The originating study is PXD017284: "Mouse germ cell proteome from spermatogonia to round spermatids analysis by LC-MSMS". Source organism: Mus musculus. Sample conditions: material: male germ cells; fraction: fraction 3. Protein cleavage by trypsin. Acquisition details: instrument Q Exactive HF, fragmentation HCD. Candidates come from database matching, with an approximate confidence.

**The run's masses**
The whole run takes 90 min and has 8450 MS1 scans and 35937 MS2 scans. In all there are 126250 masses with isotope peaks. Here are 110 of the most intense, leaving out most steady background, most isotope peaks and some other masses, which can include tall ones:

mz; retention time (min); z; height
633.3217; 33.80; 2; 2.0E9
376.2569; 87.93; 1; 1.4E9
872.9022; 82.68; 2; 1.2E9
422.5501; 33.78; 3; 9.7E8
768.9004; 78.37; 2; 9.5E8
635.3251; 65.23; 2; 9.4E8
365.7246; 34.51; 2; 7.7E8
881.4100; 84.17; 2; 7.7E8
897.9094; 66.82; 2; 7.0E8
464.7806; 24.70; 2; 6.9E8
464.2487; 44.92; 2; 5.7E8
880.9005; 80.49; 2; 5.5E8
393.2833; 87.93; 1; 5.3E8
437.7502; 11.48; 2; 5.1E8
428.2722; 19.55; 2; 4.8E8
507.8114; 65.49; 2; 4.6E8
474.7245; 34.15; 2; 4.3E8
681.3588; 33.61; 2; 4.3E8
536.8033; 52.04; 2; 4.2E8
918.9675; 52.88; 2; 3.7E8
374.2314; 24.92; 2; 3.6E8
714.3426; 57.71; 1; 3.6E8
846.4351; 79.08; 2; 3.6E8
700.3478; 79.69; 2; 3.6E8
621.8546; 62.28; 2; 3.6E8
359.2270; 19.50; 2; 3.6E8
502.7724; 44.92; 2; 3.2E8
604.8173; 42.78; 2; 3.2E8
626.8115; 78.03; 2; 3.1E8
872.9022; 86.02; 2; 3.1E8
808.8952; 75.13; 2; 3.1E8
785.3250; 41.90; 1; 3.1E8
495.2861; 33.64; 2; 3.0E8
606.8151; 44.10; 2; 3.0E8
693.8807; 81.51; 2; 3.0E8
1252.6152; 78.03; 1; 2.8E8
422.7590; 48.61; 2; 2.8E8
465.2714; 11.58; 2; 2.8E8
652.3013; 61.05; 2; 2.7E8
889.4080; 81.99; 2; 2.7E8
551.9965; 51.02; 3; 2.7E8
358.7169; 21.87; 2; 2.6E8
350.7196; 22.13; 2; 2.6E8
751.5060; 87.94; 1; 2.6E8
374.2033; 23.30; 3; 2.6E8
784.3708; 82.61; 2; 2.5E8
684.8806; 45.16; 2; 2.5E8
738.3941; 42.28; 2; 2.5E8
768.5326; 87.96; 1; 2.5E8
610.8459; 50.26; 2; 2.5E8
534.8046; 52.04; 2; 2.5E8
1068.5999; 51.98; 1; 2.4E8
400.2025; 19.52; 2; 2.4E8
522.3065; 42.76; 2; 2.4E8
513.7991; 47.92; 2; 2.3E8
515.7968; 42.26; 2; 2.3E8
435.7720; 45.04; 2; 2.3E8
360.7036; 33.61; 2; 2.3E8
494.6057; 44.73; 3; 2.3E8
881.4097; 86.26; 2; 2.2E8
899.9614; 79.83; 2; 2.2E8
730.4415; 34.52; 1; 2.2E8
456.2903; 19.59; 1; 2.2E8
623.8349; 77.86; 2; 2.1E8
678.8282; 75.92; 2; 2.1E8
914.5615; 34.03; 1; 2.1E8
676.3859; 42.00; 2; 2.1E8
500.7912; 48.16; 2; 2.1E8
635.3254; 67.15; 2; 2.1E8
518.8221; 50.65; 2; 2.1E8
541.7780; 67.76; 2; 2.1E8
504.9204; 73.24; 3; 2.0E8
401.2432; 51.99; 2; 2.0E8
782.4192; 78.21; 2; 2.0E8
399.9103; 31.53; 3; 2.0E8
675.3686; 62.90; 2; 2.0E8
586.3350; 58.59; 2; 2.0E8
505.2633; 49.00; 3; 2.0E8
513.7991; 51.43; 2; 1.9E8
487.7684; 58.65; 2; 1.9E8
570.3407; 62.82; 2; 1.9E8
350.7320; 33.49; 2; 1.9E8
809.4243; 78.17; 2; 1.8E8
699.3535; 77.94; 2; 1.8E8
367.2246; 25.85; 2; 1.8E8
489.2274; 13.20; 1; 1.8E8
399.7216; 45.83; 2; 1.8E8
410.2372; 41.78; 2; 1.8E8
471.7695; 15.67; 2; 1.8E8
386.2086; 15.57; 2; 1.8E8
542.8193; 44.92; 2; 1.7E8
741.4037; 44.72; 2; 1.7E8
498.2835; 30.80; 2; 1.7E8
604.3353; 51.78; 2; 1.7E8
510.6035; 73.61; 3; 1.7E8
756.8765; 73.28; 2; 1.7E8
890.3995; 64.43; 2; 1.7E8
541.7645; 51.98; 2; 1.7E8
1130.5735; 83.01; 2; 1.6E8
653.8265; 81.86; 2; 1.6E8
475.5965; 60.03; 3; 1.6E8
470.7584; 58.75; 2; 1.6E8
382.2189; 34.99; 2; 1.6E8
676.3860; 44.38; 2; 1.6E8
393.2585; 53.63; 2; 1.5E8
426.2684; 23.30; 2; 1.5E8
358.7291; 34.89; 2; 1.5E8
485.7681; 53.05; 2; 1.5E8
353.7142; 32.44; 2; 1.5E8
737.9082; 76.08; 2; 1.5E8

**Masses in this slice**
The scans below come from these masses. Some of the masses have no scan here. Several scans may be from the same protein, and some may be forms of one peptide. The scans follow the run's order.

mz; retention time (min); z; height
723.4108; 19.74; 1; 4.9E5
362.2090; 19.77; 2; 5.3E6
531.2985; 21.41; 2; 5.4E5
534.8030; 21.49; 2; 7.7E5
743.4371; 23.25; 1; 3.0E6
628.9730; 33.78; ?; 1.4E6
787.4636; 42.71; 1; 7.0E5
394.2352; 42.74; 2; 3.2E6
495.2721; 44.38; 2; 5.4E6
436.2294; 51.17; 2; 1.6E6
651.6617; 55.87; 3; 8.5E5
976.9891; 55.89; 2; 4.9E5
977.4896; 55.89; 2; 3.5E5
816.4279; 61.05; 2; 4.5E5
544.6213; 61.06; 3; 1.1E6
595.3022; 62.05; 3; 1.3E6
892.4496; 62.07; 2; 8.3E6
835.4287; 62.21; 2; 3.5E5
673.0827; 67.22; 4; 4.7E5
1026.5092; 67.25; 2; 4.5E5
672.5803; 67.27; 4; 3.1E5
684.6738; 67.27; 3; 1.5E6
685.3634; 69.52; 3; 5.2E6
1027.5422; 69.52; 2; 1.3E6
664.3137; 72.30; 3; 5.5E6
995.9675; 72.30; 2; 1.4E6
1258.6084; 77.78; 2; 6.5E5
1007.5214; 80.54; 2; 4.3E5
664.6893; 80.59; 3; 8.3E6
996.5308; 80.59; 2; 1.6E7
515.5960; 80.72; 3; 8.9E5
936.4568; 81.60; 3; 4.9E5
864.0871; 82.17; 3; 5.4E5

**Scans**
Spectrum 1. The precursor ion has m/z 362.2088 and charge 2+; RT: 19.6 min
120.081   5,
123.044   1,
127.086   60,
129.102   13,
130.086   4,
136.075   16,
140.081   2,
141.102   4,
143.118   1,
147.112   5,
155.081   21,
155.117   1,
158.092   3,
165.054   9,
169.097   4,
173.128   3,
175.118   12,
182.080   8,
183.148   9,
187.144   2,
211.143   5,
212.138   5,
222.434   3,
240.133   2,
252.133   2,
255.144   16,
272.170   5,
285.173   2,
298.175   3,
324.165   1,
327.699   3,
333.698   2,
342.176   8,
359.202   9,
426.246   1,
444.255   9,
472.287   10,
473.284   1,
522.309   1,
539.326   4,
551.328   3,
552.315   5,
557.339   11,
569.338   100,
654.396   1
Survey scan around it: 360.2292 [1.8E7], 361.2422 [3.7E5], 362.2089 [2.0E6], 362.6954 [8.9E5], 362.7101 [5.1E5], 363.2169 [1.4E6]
Ions assigned: 569.338 is y5, 127.086 is a2, 155.081 is b2, 255.144 is y2-NH3, 175.118 is y1, 472.287 is y4, 359.202 is y3, 183.148 is PL-CO internal, 342.176 is y3-NH3, 211.143 is PL internal, 272.170 is y2, 552.315 is y5-NH3, 298.175 is PLS internal, 551.328 is y5-H2O, 158.092 is y1-NH3, 252.133 is b3, 285.173 is y5²⁺, 333.698 is y6²⁺
Top hit: GPPLSPR, 0.99
Source protein: Queuosine 5'-phosphate N-glycosylase/hydrolase (QNG1, G3X8U3)

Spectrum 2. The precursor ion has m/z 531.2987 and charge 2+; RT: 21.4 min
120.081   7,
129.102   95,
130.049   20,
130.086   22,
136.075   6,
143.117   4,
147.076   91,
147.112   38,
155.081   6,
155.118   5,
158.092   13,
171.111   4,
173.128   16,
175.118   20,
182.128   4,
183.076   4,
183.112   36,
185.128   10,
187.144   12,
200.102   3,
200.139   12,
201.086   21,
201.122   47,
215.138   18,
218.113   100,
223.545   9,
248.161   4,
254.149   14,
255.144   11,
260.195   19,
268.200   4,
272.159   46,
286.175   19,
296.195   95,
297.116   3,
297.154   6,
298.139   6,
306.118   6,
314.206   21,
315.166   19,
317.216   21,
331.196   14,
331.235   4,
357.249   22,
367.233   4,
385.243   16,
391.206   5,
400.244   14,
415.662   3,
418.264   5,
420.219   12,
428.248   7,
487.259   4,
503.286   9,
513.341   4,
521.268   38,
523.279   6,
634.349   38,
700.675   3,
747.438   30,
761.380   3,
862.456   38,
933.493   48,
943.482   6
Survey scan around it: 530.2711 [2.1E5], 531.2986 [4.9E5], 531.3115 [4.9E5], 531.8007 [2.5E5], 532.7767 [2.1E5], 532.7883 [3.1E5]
Ions assigned: 933.493 is y9, 521.268 is y5, 634.349 is y6, 862.456 is y8, 183.112 is b2-NH3, 747.438 is y7, 175.118 is y1, 315.166 is b3, 286.175 is LTA internal, 158.092 is y1-NH3, 200.139 is b2, 420.219 is y4, 428.248 is b4, 297.154 is b3-H2O, 298.139 is b3-NH3, 182.128 is b2-H2O
Top hit: KADILTASSR, 0.99
Source protein: ALMS1, centrosome and basal body associated (Alms1, A0A1D5RMI8)

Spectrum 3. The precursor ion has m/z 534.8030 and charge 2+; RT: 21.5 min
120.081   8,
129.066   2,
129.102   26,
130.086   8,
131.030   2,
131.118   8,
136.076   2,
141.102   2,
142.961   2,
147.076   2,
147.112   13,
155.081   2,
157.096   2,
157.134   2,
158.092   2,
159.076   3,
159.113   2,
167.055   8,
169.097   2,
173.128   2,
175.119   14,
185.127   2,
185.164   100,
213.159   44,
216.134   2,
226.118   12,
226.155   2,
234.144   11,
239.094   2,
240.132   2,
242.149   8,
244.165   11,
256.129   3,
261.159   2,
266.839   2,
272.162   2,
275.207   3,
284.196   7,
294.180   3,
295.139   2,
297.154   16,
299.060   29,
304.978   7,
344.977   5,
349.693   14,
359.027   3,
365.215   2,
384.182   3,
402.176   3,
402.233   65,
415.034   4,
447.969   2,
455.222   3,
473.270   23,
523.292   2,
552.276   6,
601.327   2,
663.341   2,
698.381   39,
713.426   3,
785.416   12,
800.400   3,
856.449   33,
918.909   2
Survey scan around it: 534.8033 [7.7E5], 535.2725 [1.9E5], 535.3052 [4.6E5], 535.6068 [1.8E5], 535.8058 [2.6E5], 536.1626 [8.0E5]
Ions assigned: 185.164 is a2, 402.233 is y4, 213.159 is b2, 698.381 is y7, 856.449 is y9, 129.102 is y1-H2O, 473.270 is y5, 297.154 is PQA internal, 349.693 is y7²⁺, 147.112 is y1, 226.118 is PQ internal, 785.416 is y8, 234.144 is y2, 130.086 is y1-NH3, 284.196 is b3, 552.276 is PQAPAS internal, 159.076 is AS internal, 256.129 is ASP internal, 601.327 is y6, 240.132 is APA internal, 216.134 is y2-H2O, 141.102 is AP-CO internal, 169.097 is AP internal, 157.134 is IA-CO internal, 185.127 is IA internal
Top hit: VIASPQAPASK, 0.99
Source protein: Coiled-coil domain-containing protein 86 (Ccdc86, Q9JJ89)

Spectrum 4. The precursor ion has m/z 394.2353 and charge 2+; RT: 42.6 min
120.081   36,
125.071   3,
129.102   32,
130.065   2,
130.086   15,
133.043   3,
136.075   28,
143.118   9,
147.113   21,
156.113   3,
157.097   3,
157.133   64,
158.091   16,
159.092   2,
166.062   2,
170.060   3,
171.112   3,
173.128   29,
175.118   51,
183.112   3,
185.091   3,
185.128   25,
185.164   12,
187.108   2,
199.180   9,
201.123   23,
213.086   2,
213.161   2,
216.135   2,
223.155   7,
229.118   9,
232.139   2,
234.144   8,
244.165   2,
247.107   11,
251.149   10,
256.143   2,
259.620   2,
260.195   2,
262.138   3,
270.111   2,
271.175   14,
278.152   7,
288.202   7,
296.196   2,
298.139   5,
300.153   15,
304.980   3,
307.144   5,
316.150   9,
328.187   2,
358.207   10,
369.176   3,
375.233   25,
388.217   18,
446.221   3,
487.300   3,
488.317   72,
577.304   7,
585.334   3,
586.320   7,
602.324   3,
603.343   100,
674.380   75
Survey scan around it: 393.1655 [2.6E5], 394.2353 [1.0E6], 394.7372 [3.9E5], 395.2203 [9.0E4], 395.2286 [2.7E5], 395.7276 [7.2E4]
Ions assigned: 603.343 is y5, 674.380 is y6, 488.317 is y4, 157.133 is a2, 175.118 is y1, 173.128 is LS-CO internal, 375.233 is y3, 185.128 is b2, 201.123 is LS internal, 158.091 is y1-NH3, 300.153 is b3, 271.175 is y2-NH3, 358.207 is y3-NH3, 316.150 is DLS internal, 229.118 is DL internal, 288.202 is y2, 586.320 is y5-NH3, 298.139 is DLS-H2O internal, 585.334 is y5-H2O, 183.112 is LS-H2O internal
Top hit: LADLSLR, 0.99
Source protein: WASH complex subunit 3 (Washc3, Q9CR27)

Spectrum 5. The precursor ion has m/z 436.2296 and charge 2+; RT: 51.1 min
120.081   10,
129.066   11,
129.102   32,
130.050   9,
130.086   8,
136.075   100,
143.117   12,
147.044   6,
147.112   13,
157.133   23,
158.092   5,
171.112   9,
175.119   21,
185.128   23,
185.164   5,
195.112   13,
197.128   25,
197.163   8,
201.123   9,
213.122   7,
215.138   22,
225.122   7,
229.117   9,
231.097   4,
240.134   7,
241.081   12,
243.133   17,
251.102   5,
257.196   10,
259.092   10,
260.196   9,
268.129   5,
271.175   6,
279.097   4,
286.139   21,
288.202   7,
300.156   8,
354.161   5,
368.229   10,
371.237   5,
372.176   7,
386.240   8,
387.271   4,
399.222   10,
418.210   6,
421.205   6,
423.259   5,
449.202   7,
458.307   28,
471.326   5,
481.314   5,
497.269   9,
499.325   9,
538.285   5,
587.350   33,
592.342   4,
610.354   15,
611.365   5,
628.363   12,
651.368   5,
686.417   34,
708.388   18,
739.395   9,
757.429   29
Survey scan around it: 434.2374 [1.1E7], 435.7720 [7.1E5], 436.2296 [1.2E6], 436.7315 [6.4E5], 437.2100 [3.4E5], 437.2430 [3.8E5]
Ions assigned: 136.075 is Imm-Y, 129.102 is y1-H2O, 286.139 is GLD internal, 708.388 is y6, 147.112 is y1, 260.196 is y2, 130.086 is y1-NH3, 449.202 is b4, 421.205 is a4, 538.285 is y4, 423.259 is y3, 651.368 is y5
Top hit: YGLDYLK, 0.99
Source protein: FYVE, RhoGEF and PH domain-containing protein 6 (Fgd6, Q69ZL1)

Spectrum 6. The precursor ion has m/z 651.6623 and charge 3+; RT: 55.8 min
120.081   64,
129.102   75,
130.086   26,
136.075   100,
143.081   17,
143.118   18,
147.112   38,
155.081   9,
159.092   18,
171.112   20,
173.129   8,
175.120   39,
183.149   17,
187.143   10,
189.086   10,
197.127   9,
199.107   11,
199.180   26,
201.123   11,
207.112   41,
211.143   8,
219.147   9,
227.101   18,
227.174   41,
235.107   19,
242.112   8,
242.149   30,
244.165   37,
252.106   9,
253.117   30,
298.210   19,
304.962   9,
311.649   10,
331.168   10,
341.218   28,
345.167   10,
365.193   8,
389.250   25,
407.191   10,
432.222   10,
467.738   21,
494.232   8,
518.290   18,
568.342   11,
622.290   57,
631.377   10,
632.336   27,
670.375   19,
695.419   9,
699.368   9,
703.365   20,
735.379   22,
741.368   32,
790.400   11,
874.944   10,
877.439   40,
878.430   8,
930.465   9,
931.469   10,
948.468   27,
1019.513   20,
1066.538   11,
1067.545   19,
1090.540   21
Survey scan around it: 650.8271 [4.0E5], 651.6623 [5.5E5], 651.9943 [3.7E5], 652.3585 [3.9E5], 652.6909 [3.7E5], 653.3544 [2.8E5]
Ions assigned: 622.290 is b5, 877.439 is y8, 175.120 is y1, 632.336 is y5, 948.468 is y9, 389.250 is y3, 735.379 is b6, 467.738 is b8²⁺, 1090.540 is y11, 703.365 is y6, 1019.513 is y10, 790.400 is y7, 931.469 is y9-H2O+i, 311.649 is b5²⁺, 432.222 is b7²⁺, 930.465 is y9-H2O, 252.106 is b2, 365.193 is b3, 494.232 is b4
Top hit: HNLEQLQAAASSAQDLTR, 0.99
Source protein: Probable ATP-dependent RNA helicase DHX34 (Dhx34, Q9DBV3)

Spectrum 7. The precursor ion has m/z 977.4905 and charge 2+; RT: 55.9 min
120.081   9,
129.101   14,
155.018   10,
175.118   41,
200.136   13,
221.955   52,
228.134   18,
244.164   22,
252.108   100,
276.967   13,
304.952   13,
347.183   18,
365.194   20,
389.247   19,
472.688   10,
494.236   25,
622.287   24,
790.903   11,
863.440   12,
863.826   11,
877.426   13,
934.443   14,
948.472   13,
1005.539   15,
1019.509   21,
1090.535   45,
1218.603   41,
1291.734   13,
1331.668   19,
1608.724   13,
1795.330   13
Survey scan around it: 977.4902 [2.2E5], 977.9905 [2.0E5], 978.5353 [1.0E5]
Ions assigned: 252.108 is b2, 1090.535 is y11, 175.118 is y1, 1218.603 is y12, 494.236 is b4, 622.287 is b5, 1019.509 is y10, 365.194 is b3, 389.247 is y3, 1331.668 is y13, 347.183 is b3-H2O, 228.134 is NL internal, 877.426 is y8, 948.472 is y9, 863.440 is b7
Top hit: HNLEQLQAAASSAQDLTR picked at isotope +1, 0.99
Source protein: Probable ATP-dependent RNA helicase DHX34 (Dhx34, Q9DBV3)

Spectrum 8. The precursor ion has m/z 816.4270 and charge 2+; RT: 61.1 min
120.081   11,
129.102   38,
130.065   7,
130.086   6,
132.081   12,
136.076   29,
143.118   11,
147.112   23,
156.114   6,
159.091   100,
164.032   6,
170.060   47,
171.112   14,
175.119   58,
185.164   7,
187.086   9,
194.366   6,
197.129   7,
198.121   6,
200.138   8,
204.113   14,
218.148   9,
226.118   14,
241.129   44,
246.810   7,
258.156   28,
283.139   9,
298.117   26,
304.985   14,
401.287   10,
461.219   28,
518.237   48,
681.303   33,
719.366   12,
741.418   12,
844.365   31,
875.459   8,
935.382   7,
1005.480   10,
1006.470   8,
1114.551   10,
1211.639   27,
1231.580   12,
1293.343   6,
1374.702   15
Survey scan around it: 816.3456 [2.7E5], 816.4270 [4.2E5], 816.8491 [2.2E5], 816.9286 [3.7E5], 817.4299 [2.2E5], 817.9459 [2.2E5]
Ions assigned: 175.119 is y1, 241.129 is b2-NH3, 136.076 is Imm-Y, 258.156 is b2, 1211.639 is y10, 1374.702 is y11, 741.418 is y6, 1231.580 is b10, 401.287 is y3, 1005.480 is b8
Top hit: TRYPMLENPEILR, 0.99
Source protein: Cyclin-H (Ccnh, Q61458)

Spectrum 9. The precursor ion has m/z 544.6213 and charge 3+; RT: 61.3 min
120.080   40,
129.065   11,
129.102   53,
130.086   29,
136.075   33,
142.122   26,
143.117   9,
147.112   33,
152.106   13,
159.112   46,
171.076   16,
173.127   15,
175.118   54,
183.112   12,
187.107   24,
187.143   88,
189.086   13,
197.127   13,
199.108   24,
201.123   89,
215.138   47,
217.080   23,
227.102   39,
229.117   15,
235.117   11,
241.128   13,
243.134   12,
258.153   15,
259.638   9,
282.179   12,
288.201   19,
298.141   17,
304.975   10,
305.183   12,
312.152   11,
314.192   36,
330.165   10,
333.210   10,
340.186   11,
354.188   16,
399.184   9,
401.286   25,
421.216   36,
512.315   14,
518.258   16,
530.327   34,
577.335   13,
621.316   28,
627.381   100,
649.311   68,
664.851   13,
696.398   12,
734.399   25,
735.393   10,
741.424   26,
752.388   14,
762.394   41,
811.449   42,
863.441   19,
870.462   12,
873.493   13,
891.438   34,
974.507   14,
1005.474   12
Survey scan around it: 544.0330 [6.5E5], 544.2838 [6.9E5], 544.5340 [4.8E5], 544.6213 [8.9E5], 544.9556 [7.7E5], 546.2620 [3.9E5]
Same neutral mass as scan 8, at another charge and at about the same time. Shared peaks include scan 8's b2, b8, y1, y3 and y6.
Ions assigned: 627.381 is y5, 649.311 is b5, 175.118 is y1, 762.394 is b6, 314.192 is y5²⁺, 421.216 is b3, 891.438 is b7, 530.327 is y4, 136.075 is Imm-Y, 621.316 is a5, 741.424 is y6, 734.399 is a6, 401.286 is y3, 288.201 is y2, 863.441 is a7, 258.153 is b2, 512.315 is y4-H2O, 241.128 is b2-NH3, 1005.474 is b8, 870.462 is y7, 340.186 is PEI internal, 259.638 is b4²⁺
Top hit: TRYPMLENPEILR, 0.99
Source protein: Cyclin-H (Ccnh, Q61458)
Likely also present: LTDISVTDPEKYPHMLSVK/4 at m/z 544.03, with 147.112 is y1, 215.138 is b2, 330.165 is b3, 333.210 is y3, 577.335 is y5, 811.449 is y7, 974.507 is y8

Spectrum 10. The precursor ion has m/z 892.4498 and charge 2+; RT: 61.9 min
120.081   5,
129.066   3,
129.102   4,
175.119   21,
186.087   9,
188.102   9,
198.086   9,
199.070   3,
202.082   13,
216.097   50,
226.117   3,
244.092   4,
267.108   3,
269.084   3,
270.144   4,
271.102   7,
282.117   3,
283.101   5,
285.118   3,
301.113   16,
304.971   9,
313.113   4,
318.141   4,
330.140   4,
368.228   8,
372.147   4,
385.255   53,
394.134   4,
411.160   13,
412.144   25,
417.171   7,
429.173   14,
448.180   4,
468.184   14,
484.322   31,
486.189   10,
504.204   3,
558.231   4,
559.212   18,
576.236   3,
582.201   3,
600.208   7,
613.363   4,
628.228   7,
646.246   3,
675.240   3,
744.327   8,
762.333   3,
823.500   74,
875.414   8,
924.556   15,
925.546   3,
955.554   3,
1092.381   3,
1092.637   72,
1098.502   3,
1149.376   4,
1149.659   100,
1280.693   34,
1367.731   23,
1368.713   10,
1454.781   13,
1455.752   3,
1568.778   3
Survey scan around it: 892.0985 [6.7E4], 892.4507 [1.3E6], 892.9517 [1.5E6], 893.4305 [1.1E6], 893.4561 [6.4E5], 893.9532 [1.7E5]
Ions assigned: 1149.659 is y11, 823.500 is y7, 1092.637 is y10, 385.255 is y3, 216.097 is b2, 1280.693 is y12, 484.322 is y4, 1367.731 is y13, 175.119 is y1, 924.556 is y8, 202.082 is NS internal, 486.189 is b5-H2O, 188.102 is a2, 198.086 is b2-H2O, 368.228 is y3-NH3, 417.171 is b4, 313.113 is b3-NH3, 613.363 is y5, 270.144 is PAT internal, 330.140 is b3, 199.070 is b2-NH3, 504.204 is b5, 226.117 is GPA internal, 675.240 is b7-NH3
Top hit: NTNSSMGPATPLEVPLR, 0.99
Source protein: Tudor and KH domain-containing protein (Tdrkh, Q80VL1)

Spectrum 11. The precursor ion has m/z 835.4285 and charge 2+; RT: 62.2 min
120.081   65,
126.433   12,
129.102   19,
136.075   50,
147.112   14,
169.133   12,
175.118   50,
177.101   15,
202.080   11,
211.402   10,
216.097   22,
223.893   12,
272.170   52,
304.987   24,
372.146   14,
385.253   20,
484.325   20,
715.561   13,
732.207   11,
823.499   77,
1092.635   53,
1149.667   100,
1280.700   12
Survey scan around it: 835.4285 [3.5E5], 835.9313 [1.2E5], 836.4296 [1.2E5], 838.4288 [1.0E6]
Against scan 10, the neutral mass is about 114.04 Da lighter. Shared peaks include that scan's y1, y3, y4, y7, y10, y11 and y12. Moved by the same mass: that scan's b3 to 216.097 (b2 here).
Ions assigned: 1149.667 is y11, 823.499 is y7, 1092.635 is y10, 175.118 is y1, 216.097 is b2, 385.253 is y3, 484.325 is y4, 372.146 is b4-H2O, 1280.700 is y12, 202.080 is NS internal
Top hit: TNSSMGPATPLEVPLR, 0.99
Source protein: Tudor and KH domain-containing protein (Tdrkh, Q80VL1)

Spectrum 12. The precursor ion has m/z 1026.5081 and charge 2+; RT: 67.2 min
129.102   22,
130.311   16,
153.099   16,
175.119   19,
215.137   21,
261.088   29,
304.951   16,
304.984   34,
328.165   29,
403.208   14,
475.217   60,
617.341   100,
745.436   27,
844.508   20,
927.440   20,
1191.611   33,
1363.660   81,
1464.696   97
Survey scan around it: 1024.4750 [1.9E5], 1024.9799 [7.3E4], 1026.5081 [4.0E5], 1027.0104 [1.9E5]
Ions assigned: 617.341 is y5, 1464.696 is y13, 1363.660 is y12, 475.217 is b4, 1191.611 is y10, 328.165 is b3-H2O, 261.088 is ME internal, 745.436 is y6, 215.137 is b2, 844.508 is y7, 175.119 is y1
Top hit: LTMELTGDSMEVKPIMTR, 0.99
Source protein: Sin3 histone deacetylase corepressor complex component SDS3 (Suds3, Q8BR65)

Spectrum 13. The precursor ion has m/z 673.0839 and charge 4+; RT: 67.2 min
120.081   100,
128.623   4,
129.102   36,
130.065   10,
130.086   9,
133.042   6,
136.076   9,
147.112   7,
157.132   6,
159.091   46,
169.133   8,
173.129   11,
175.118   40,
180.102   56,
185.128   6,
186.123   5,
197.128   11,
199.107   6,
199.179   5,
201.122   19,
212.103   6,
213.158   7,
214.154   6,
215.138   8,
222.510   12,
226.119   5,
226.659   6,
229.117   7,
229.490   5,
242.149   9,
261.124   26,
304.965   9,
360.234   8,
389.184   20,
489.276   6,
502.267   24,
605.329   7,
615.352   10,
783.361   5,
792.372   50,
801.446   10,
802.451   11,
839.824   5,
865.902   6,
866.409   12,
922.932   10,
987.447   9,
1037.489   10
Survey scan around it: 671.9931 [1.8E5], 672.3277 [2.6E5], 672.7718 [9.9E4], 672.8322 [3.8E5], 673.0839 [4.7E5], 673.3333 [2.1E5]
Ions assigned: 120.081 is Imm-F, 792.372 is y13²⁺, 175.118 is y1, 261.124 is b2, 502.267 is b4, 389.184 is b3, 201.122 is VE-CO internal, 866.409 is y14²⁺+i, 197.128 is b2-CH4SO, 615.352 is b5, 922.932 is y15²⁺, 987.447 is y16²⁺, 242.149 is QL internal, 136.076 is Imm-Y, 360.234 is y3, 229.117 is VE internal, 213.158 is IV internal, 865.902 is y14²⁺, 214.154 is QL-CO internal, 489.276 is y4, 783.361 is y13-H2O²⁺, 186.123 is GK internal
Top hit: LM(+15.99)QLIVENFPSYRDEAEFEGKR picked at isotope +2, 0.99
Source protein: Queuosine 5'-phosphate N-glycosylase/hydrolase (QNG1, G3X8U3)

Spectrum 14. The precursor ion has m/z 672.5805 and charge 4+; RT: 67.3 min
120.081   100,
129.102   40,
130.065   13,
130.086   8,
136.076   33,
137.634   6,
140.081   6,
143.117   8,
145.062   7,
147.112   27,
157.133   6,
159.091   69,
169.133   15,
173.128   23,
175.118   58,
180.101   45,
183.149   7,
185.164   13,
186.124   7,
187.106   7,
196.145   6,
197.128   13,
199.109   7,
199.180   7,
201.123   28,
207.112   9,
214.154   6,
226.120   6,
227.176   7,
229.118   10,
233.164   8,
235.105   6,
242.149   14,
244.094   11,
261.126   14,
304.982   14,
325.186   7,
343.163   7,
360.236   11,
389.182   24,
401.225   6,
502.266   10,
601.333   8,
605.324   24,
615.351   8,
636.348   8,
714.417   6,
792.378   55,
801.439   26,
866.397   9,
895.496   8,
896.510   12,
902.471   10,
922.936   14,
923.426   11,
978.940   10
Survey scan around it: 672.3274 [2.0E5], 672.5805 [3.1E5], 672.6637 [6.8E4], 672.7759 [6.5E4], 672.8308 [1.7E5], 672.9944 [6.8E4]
Ions assigned: 120.081 is Imm-F, 175.118 is y1, 792.378 is y13²⁺, 136.076 is Imm-Y, 389.182 is b3, 922.936 is y15²⁺, 261.126 is b2, 197.128 is b2-CH4SO, 360.236 is y3, 978.940 is y16-NH3²⁺, 502.266 is b4, 636.348 is y5, 615.351 is b5, 325.186 is b3-CH4SO, 343.163 is VEN internal, 714.417 is b6
Top hit: LM(+15.99)QLIVENFPSYRDEAEFEGKR, 0.90
Source protein: Queuosine 5'-phosphate N-glycosylase/hydrolase (QNG1, G3X8U3)

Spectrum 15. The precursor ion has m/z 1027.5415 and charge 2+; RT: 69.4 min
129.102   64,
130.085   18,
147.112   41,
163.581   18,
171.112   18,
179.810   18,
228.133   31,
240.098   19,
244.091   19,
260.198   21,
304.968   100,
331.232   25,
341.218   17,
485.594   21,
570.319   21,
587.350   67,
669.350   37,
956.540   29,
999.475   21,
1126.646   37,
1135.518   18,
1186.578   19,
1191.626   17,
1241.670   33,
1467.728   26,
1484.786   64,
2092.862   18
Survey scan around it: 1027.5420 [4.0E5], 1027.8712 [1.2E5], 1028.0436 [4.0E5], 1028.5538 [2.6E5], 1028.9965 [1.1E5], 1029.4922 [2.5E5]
Ions assigned: 587.350 is y5, 129.102 is y1-H2O, 1484.786 is y14, 147.112 is y1, 1126.646 is y11, 1241.670 is y12, 228.133 is b3, 956.540 is y9, 1467.728 is b16, 331.232 is y3, 260.198 is y2, 999.475 is b11, 570.319 is y5-NH3, 244.091 is GAD internal, 171.112 is b2, 130.085 is y1-NH3
Top hit: GLGADGVDKDAVNAAIQQAIK, 0.99
Source protein: Cytoplasmic 60S subunit biogenesis factor ZNF622 (Znf622, Q91VY9)

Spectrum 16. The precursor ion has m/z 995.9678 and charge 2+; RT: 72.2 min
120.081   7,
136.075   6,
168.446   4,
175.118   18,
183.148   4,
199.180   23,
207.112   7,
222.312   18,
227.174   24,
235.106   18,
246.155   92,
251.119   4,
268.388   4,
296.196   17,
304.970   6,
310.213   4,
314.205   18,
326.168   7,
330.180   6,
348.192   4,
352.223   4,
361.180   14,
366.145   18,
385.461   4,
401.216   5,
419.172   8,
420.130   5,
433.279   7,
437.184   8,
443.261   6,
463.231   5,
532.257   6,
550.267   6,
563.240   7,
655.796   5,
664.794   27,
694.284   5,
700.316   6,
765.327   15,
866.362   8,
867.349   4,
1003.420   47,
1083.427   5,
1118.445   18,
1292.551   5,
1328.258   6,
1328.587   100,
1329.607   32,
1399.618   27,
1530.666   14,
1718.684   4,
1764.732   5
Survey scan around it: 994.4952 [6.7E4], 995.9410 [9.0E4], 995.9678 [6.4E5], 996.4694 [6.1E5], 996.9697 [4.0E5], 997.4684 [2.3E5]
Ions assigned: 1328.587 is y12, 246.155 is y2, 1003.420 is y9, 1399.618 is y13, 664.794 is y12²⁺, 227.174 is b2, 199.180 is a2, 314.205 is b3, 235.106 is SF internal, 175.118 is y1, 1118.445 is y10, 366.145 is SFM internal, 296.196 is b3-H2O, 765.327 is y7, 1530.666 is y14, 361.180 is y3, 866.362 is y8, 437.184 is SFMA internal, 207.112 is SF-CO internal, 326.168 is PID internal, 563.240 is y5, 120.081 is Imm-F, 700.316 is y13²⁺, 330.180 is LSF-H2O internal, 443.261 is b4-H2O, 655.796 is y12-H2O²⁺, 694.284 is y6, 463.231 is PIDH internal, 348.192 is LSF internal
Top hit: LLSFMAPIDHTAMSDDAR, 0.99
Source protein: Protein AATF (Aatf, Q9JKX4)

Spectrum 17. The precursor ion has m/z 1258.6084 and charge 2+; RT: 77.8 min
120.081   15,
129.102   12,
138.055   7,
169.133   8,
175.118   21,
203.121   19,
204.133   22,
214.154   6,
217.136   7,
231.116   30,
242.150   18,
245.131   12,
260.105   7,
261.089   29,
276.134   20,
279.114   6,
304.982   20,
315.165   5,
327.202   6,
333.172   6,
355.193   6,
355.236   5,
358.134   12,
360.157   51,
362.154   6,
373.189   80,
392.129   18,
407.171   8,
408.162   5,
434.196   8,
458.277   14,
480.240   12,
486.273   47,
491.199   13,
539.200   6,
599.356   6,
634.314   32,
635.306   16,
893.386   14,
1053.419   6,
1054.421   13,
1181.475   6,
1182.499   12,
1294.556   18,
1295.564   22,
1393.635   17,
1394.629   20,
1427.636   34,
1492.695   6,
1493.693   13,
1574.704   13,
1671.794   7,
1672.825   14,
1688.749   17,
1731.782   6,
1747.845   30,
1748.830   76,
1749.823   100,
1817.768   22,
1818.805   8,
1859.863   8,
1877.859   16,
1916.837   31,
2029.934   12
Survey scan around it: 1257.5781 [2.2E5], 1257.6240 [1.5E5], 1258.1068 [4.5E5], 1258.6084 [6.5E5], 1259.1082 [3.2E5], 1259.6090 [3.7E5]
Ions assigned: 373.189 is b3, 486.273 is b4, 1427.636 is y12, 1916.837 is y16, 204.133 is y2, 1817.768 is y15, 1688.749 is y14, 120.081 is Imm-F, 458.277 is a4, 1574.704 is y13, 245.131 is b2, 480.240 is y4, 2029.934 is y17, 129.102 is y1-H2O, 217.136 is a2, 333.172 is y3, 599.356 is b5, 315.165 is y3-H2O
Top hit: LMQLIVENFPSYRDEAEFEGK picked at isotope +1, 0.99
Source protein: Queuosine 5'-phosphate N-glycosylase/hydrolase (QNG1, G3X8U3)

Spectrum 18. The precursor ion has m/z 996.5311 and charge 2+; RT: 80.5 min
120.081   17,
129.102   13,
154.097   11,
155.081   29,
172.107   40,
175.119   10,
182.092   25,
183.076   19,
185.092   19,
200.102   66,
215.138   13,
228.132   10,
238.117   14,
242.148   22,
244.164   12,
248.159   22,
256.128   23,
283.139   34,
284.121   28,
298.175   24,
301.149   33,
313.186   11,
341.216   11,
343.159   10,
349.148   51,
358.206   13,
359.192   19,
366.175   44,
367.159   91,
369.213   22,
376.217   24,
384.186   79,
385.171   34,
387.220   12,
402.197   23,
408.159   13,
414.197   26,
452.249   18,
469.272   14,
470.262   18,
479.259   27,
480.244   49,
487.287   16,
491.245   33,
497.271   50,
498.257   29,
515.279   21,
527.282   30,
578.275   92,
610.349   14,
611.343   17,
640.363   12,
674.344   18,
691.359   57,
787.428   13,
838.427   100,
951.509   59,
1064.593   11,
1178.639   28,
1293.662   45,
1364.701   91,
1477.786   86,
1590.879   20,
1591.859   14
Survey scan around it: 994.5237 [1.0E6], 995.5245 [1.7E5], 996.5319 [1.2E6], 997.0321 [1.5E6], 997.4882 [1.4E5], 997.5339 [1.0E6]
Ions assigned: 838.427 is y7, 578.275 is y5, 1364.701 is y12, 1477.786 is y13, 384.186 is b4-H2O, 200.102 is b2, 951.509 is y8, 691.359 is y6, 497.271 is b5-H2O, 1293.662 is y11, 172.107 is a2, 385.171 is b4-NH3, 283.139 is b3-H2O, 491.245 is y4, 301.149 is b3, 498.257 is b5-NH3, 1178.639 is y10, 284.121 is b3-NH3, 414.197 is IADN internal, 182.092 is b2-H2O, 376.217 is y3, 402.197 is b4, 248.159 is y2, 515.279 is b5, 1590.879 is y14, 359.192 is y3-NH3, 183.076 is b2-NH3, 611.343 is b6-NH3, 120.081 is Imm-F, 487.287 is a5, 610.349 is b6-H2O, 787.428 is y14-NH3²⁺, 129.102 is y1-H2O, 358.206 is y3-H2O, 215.138 is TI internal, 387.220 is ATTI internal, 341.216 is NII internal, 1064.593 is y9, 343.159 is DNI internal, 228.132 is NI internal
Top hit: QATTIIADNIIFLSDQTK, 0.99
Source protein: Single-stranded DNA-binding protein (Ssbp1, Q8R2K3)

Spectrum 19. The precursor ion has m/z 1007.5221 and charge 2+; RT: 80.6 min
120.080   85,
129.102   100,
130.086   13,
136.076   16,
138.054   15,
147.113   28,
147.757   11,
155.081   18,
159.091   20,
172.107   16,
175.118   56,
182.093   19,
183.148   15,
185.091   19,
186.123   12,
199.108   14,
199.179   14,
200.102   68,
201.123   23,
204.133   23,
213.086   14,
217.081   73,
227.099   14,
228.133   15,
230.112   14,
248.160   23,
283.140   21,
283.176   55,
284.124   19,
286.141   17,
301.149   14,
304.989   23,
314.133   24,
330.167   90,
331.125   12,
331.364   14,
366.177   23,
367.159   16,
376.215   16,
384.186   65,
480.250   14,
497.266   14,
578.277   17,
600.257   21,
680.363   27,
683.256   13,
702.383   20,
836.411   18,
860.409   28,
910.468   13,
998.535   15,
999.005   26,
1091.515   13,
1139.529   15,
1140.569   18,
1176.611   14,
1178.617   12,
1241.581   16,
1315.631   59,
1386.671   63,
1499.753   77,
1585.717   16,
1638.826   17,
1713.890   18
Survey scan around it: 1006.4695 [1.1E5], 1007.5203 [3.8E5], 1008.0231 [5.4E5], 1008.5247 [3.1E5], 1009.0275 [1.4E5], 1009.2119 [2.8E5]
Against scan 18, the neutral mass is about 21.98 Da heavier. The peaks in common include that scan's b2, b3, y2, y3, y5 and y10. Moved by the same mass: scan 18's y11 to 1315.631, y12 to 1386.671, y13 to 1499.753.
Ions assigned: 129.102 is y1-H2O, 120.080 is Imm-F, 1499.753 is y13, 200.102 is b2, 384.186 is b4-H2O, 1386.671 is y12, 1315.631 is y11, 147.113 is y1, 999.005 is precursor-NH3²⁺, 248.160 is y2, 201.123 is LS internal, 283.140 is b3-H2O, 284.124 is b3-NH3, 182.093 is b2-H2O, 836.411 is b8, 1713.890 is y15, 578.277 is y5, 1638.826 is b15, 172.107 is a2, 376.215 is y3, 998.535 is precursor-H2O²⁺, 228.133 is NI internal, 301.149 is b3, 497.266 is b5-H2O, 1176.611 is b11, 230.112 is QT internal, 130.086 is y1-NH3, 331.125 is SDQ internal, 1178.617 is y10
Top hit: QATTIIADNIIFLSDQTK with a sodium ion in place of a proton (+21.982 Da) (unlocalised), 0.90
Source protein: Single-stranded DNA-binding protein (Ssbp1, Q8R2K3)

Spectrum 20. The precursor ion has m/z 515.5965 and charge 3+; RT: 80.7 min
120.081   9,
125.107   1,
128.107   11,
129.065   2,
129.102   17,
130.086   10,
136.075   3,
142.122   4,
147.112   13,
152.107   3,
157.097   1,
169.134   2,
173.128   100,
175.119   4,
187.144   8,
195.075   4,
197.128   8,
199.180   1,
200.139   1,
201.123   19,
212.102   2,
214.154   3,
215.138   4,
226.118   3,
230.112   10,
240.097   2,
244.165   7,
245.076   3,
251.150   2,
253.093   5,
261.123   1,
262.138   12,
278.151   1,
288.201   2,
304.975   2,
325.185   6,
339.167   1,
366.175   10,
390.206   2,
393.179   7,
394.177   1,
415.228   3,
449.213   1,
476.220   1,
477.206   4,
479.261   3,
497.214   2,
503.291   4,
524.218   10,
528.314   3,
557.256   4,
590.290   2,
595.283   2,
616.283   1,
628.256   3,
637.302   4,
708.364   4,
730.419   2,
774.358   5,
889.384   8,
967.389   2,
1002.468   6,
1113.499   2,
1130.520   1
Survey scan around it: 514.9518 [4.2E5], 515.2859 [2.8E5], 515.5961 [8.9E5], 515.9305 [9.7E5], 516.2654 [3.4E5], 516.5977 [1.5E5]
Ions assigned: 173.128 is a2, 201.123 is b2, 129.102 is y1-H2O, 147.112 is y1, 262.138 is y2, 130.086 is y1-NH3, 366.175 is IDH internal, 230.112 is TQ internal, 524.218 is y4, 187.144 is LT-CO internal, 889.384 is y7, 197.128 is LT-H2O internal, 393.179 is y3, 1002.468 is y8, 774.358 is y6, 253.093 is DH internal, 637.302 is y5, 215.138 is LT internal, 557.256 is y9-NH3²⁺, 479.261 is IDHI internal, 497.214 is DHIM internal, 212.102 is TQ-H2O internal, 251.150 is HI internal, 1113.499 is y9-NH3, 616.283 is y10²⁺, 1130.520 is y9
Top hit: SILTQIDHIMMDK, 0.99
Source protein: Protein AATF (Aatf, Q9JKX4)

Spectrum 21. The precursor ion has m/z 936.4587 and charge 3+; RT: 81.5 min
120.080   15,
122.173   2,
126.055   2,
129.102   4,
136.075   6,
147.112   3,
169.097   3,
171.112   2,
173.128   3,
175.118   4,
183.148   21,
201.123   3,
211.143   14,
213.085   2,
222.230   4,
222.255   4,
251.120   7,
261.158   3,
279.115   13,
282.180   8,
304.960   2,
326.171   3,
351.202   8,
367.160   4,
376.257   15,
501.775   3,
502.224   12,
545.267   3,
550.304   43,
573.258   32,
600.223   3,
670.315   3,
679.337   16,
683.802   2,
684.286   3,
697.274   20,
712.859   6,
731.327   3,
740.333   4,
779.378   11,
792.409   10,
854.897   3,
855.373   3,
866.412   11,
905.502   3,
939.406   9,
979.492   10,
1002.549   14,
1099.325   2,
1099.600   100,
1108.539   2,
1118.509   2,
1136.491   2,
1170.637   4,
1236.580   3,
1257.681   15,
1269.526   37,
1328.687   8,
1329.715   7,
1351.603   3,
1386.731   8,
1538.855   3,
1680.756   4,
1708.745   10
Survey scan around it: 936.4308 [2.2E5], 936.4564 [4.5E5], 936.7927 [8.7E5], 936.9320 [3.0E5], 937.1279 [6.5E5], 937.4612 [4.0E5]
Ions assigned: 1099.600 is y10, 550.304 is y10²⁺, 1269.526 is b12, 573.258 is b5, 183.148 is PL-CO internal, 679.337 is y6, 120.080 is Imm-F, 1257.681 is y12, 1002.549 is y9, 211.143 is PL internal, 502.224 is b4, 1708.745 is b17, 792.409 is y7, 939.406 is b9, 1328.687 is y13, 282.180 is PLA internal, 1170.637 is y11, 367.160 is PPGD internal, 175.118 is y1, 740.333 is b14²⁺, 501.775 is y9²⁺, 905.502 is y8, 326.171 is DPL internal, 545.267 is a5, 670.315 is b6, 1538.855 is y15, 169.097 is AP internal, 731.327 is b14-H2O²⁺, 600.223 is PGDQSD internal, 854.897 is b17²⁺, 1136.491 is b11-H2O, 683.802 is b13²⁺, 171.112 is LG internal, 213.085 is DP internal
Top hit: SREEAPPGDQSDPLASAPPILGGWFGR, 0.99
Source protein: NAD-dependent protein deacetylase sirtuin-7 (Sirt7, Q8BKJ9)
Likely also present: MFLEDQELSPFSSWR/2 at m/z 936.43, with 279.115 is b2, 779.378 is y6, 866.412 is y7, 979.492 is y8, 1108.539 is y9

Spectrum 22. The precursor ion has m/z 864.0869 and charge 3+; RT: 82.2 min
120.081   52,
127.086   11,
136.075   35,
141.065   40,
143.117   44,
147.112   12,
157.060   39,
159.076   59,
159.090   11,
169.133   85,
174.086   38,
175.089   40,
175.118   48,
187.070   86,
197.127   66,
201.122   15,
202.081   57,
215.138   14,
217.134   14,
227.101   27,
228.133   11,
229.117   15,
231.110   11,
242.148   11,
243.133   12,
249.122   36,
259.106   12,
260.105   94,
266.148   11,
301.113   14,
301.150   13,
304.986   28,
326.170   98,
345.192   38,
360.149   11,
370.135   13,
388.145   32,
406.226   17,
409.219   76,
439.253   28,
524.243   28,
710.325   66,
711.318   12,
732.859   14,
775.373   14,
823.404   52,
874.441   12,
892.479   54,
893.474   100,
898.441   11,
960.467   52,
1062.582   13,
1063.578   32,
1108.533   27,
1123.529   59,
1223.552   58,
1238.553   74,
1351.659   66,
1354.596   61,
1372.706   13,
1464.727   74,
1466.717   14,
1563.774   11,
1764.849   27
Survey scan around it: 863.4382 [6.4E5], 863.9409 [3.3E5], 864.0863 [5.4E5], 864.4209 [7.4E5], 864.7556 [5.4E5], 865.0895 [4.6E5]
Ions assigned: 326.170 is PVE internal, 187.070 is b2, 169.133 is PV-CO internal, 409.219 is y3, 1238.553 is y9, 1464.727 is y11, 1351.659 is y10, 197.127 is PV internal, 710.325 is y5, 159.076 is a2, 1123.529 is y8, 202.081 is NS internal, 823.404 is y6, 960.467 is y7, 175.118 is y1, 174.086 is NS-CO internal, 136.075 is Imm-Y, 388.145 is b4, 524.243 is y4, 439.253 is PVEI internal, 1764.849 is y14, 1108.533 is b11-H2O, 201.122 is VE-CO internal, 229.117 is VE internal, 732.859 is y11²⁺, 215.138 is EI-CO internal, 301.113 is b3, 370.135 is b4-H2O, 301.150 is NSV internal, 243.133 is EI internal, 360.149 is a4, 1563.774 is y12, 159.090 is Imm-W, 228.133 is IN internal
Top hit: GENSPVEINSVLLDYHLWDYAR, 0.99
Source protein: Queuosine 5'-phosphate N-glycosylase/hydrolase (QNG1, G3X8U3)

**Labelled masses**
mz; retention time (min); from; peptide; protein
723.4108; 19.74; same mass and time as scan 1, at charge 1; GPPLSPR; QNG1
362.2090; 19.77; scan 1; GPPLSPR; QNG1
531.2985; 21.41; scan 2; KADILTASSR; Alms1
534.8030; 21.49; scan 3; VIASPQAPASK; Ccdc86
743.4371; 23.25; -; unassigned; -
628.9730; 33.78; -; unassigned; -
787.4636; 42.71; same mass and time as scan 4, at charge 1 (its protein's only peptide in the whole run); LADLSLR; Washc3 (rests on one peptide)
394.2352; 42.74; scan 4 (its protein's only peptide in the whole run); LADLSLR; Washc3 (rests on one peptide)
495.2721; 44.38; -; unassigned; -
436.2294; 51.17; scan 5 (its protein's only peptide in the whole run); YGLDYLK; Fgd6 (rests on one peptide)
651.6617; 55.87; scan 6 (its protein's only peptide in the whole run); HNLEQLQAAASSAQDLTR; Dhx34 (rests on one peptide)
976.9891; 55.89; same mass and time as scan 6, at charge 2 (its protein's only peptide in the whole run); HNLEQLQAAASSAQDLTR; Dhx34 (rests on one peptide)
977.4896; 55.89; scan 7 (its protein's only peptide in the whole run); HNLEQLQAAASSAQDLTR picked at isotope +1; Dhx34 (rests on one peptide)
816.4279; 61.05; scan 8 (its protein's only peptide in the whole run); TRYPMLENPEILR; Ccnh (rests on one peptide)
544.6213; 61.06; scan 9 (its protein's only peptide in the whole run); TRYPMLENPEILR; Ccnh (rests on one peptide)
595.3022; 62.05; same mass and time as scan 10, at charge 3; NTNSSMGPATPLEVPLR; Tdrkh
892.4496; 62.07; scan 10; NTNSSMGPATPLEVPLR; Tdrkh
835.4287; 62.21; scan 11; TNSSMGPATPLEVPLR; Tdrkh
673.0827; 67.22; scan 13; LM(+15.99)QLIVENFPSYRDEAEFEGKR picked at isotope +2; QNG1
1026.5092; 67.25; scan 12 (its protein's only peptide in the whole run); LTMELTGDSMEVKPIMTR; Suds3 (rests on one peptide)
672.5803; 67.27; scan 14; LM(+15.99)QLIVENFPSYRDEAEFEGKR; QNG1
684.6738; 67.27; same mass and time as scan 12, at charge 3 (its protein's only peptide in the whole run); LTMELTGDSMEVKPIMTR; Suds3 (rests on one peptide)
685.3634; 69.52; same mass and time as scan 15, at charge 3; GLGADGVDKDAVNAAIQQAIK; Znf622
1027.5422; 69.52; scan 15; GLGADGVDKDAVNAAIQQAIK; Znf622
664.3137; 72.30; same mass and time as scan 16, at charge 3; LLSFMAPIDHTAMSDDAR; Aatf
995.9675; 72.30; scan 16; LLSFMAPIDHTAMSDDAR; Aatf
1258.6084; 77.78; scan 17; LMQLIVENFPSYRDEAEFEGK picked at isotope +1; QNG1
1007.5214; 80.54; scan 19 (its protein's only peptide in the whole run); QATTIIADNIIFLSDQTK with a sodium ion in place of a proton (+21.982 Da) (unlocalised); Ssbp1 (rests on one peptide)
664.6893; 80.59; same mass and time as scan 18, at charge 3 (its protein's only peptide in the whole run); QATTIIADNIIFLSDQTK; Ssbp1 (rests on one peptide)
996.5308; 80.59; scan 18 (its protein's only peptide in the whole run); QATTIIADNIIFLSDQTK; Ssbp1 (rests on one peptide)
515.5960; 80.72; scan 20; SILTQIDHIMMDK; Aatf
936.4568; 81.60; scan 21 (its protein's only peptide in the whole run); SREEAPPGDQSDPLASAPPILGGWFGR; Sirt7 (rests on one peptide)
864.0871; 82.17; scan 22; GENSPVEINSVLLDYHLWDYAR; QNG1

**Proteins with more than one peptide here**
- Scans 1, 13, 14, 17 and 22: 4 peptides of Queuosine 5'-phosphate N-glycosylase/hydrolase (QNG1, G3X8U3). These scans cover residues 2-8, 179-200 and 298-319 of its 338 residues.
- Scans 10 and 11: 2 peptides of Tudor and KH domain-containing protein (Tdrkh, Q80VL1). These scans cover residues 239-255 of its 560 residues.
- Scans 16 and 20: 2 peptides of Protein AATF (Aatf, Q9JKX4). These scans cover residues 357-369 and 489-506 of its 526 residues.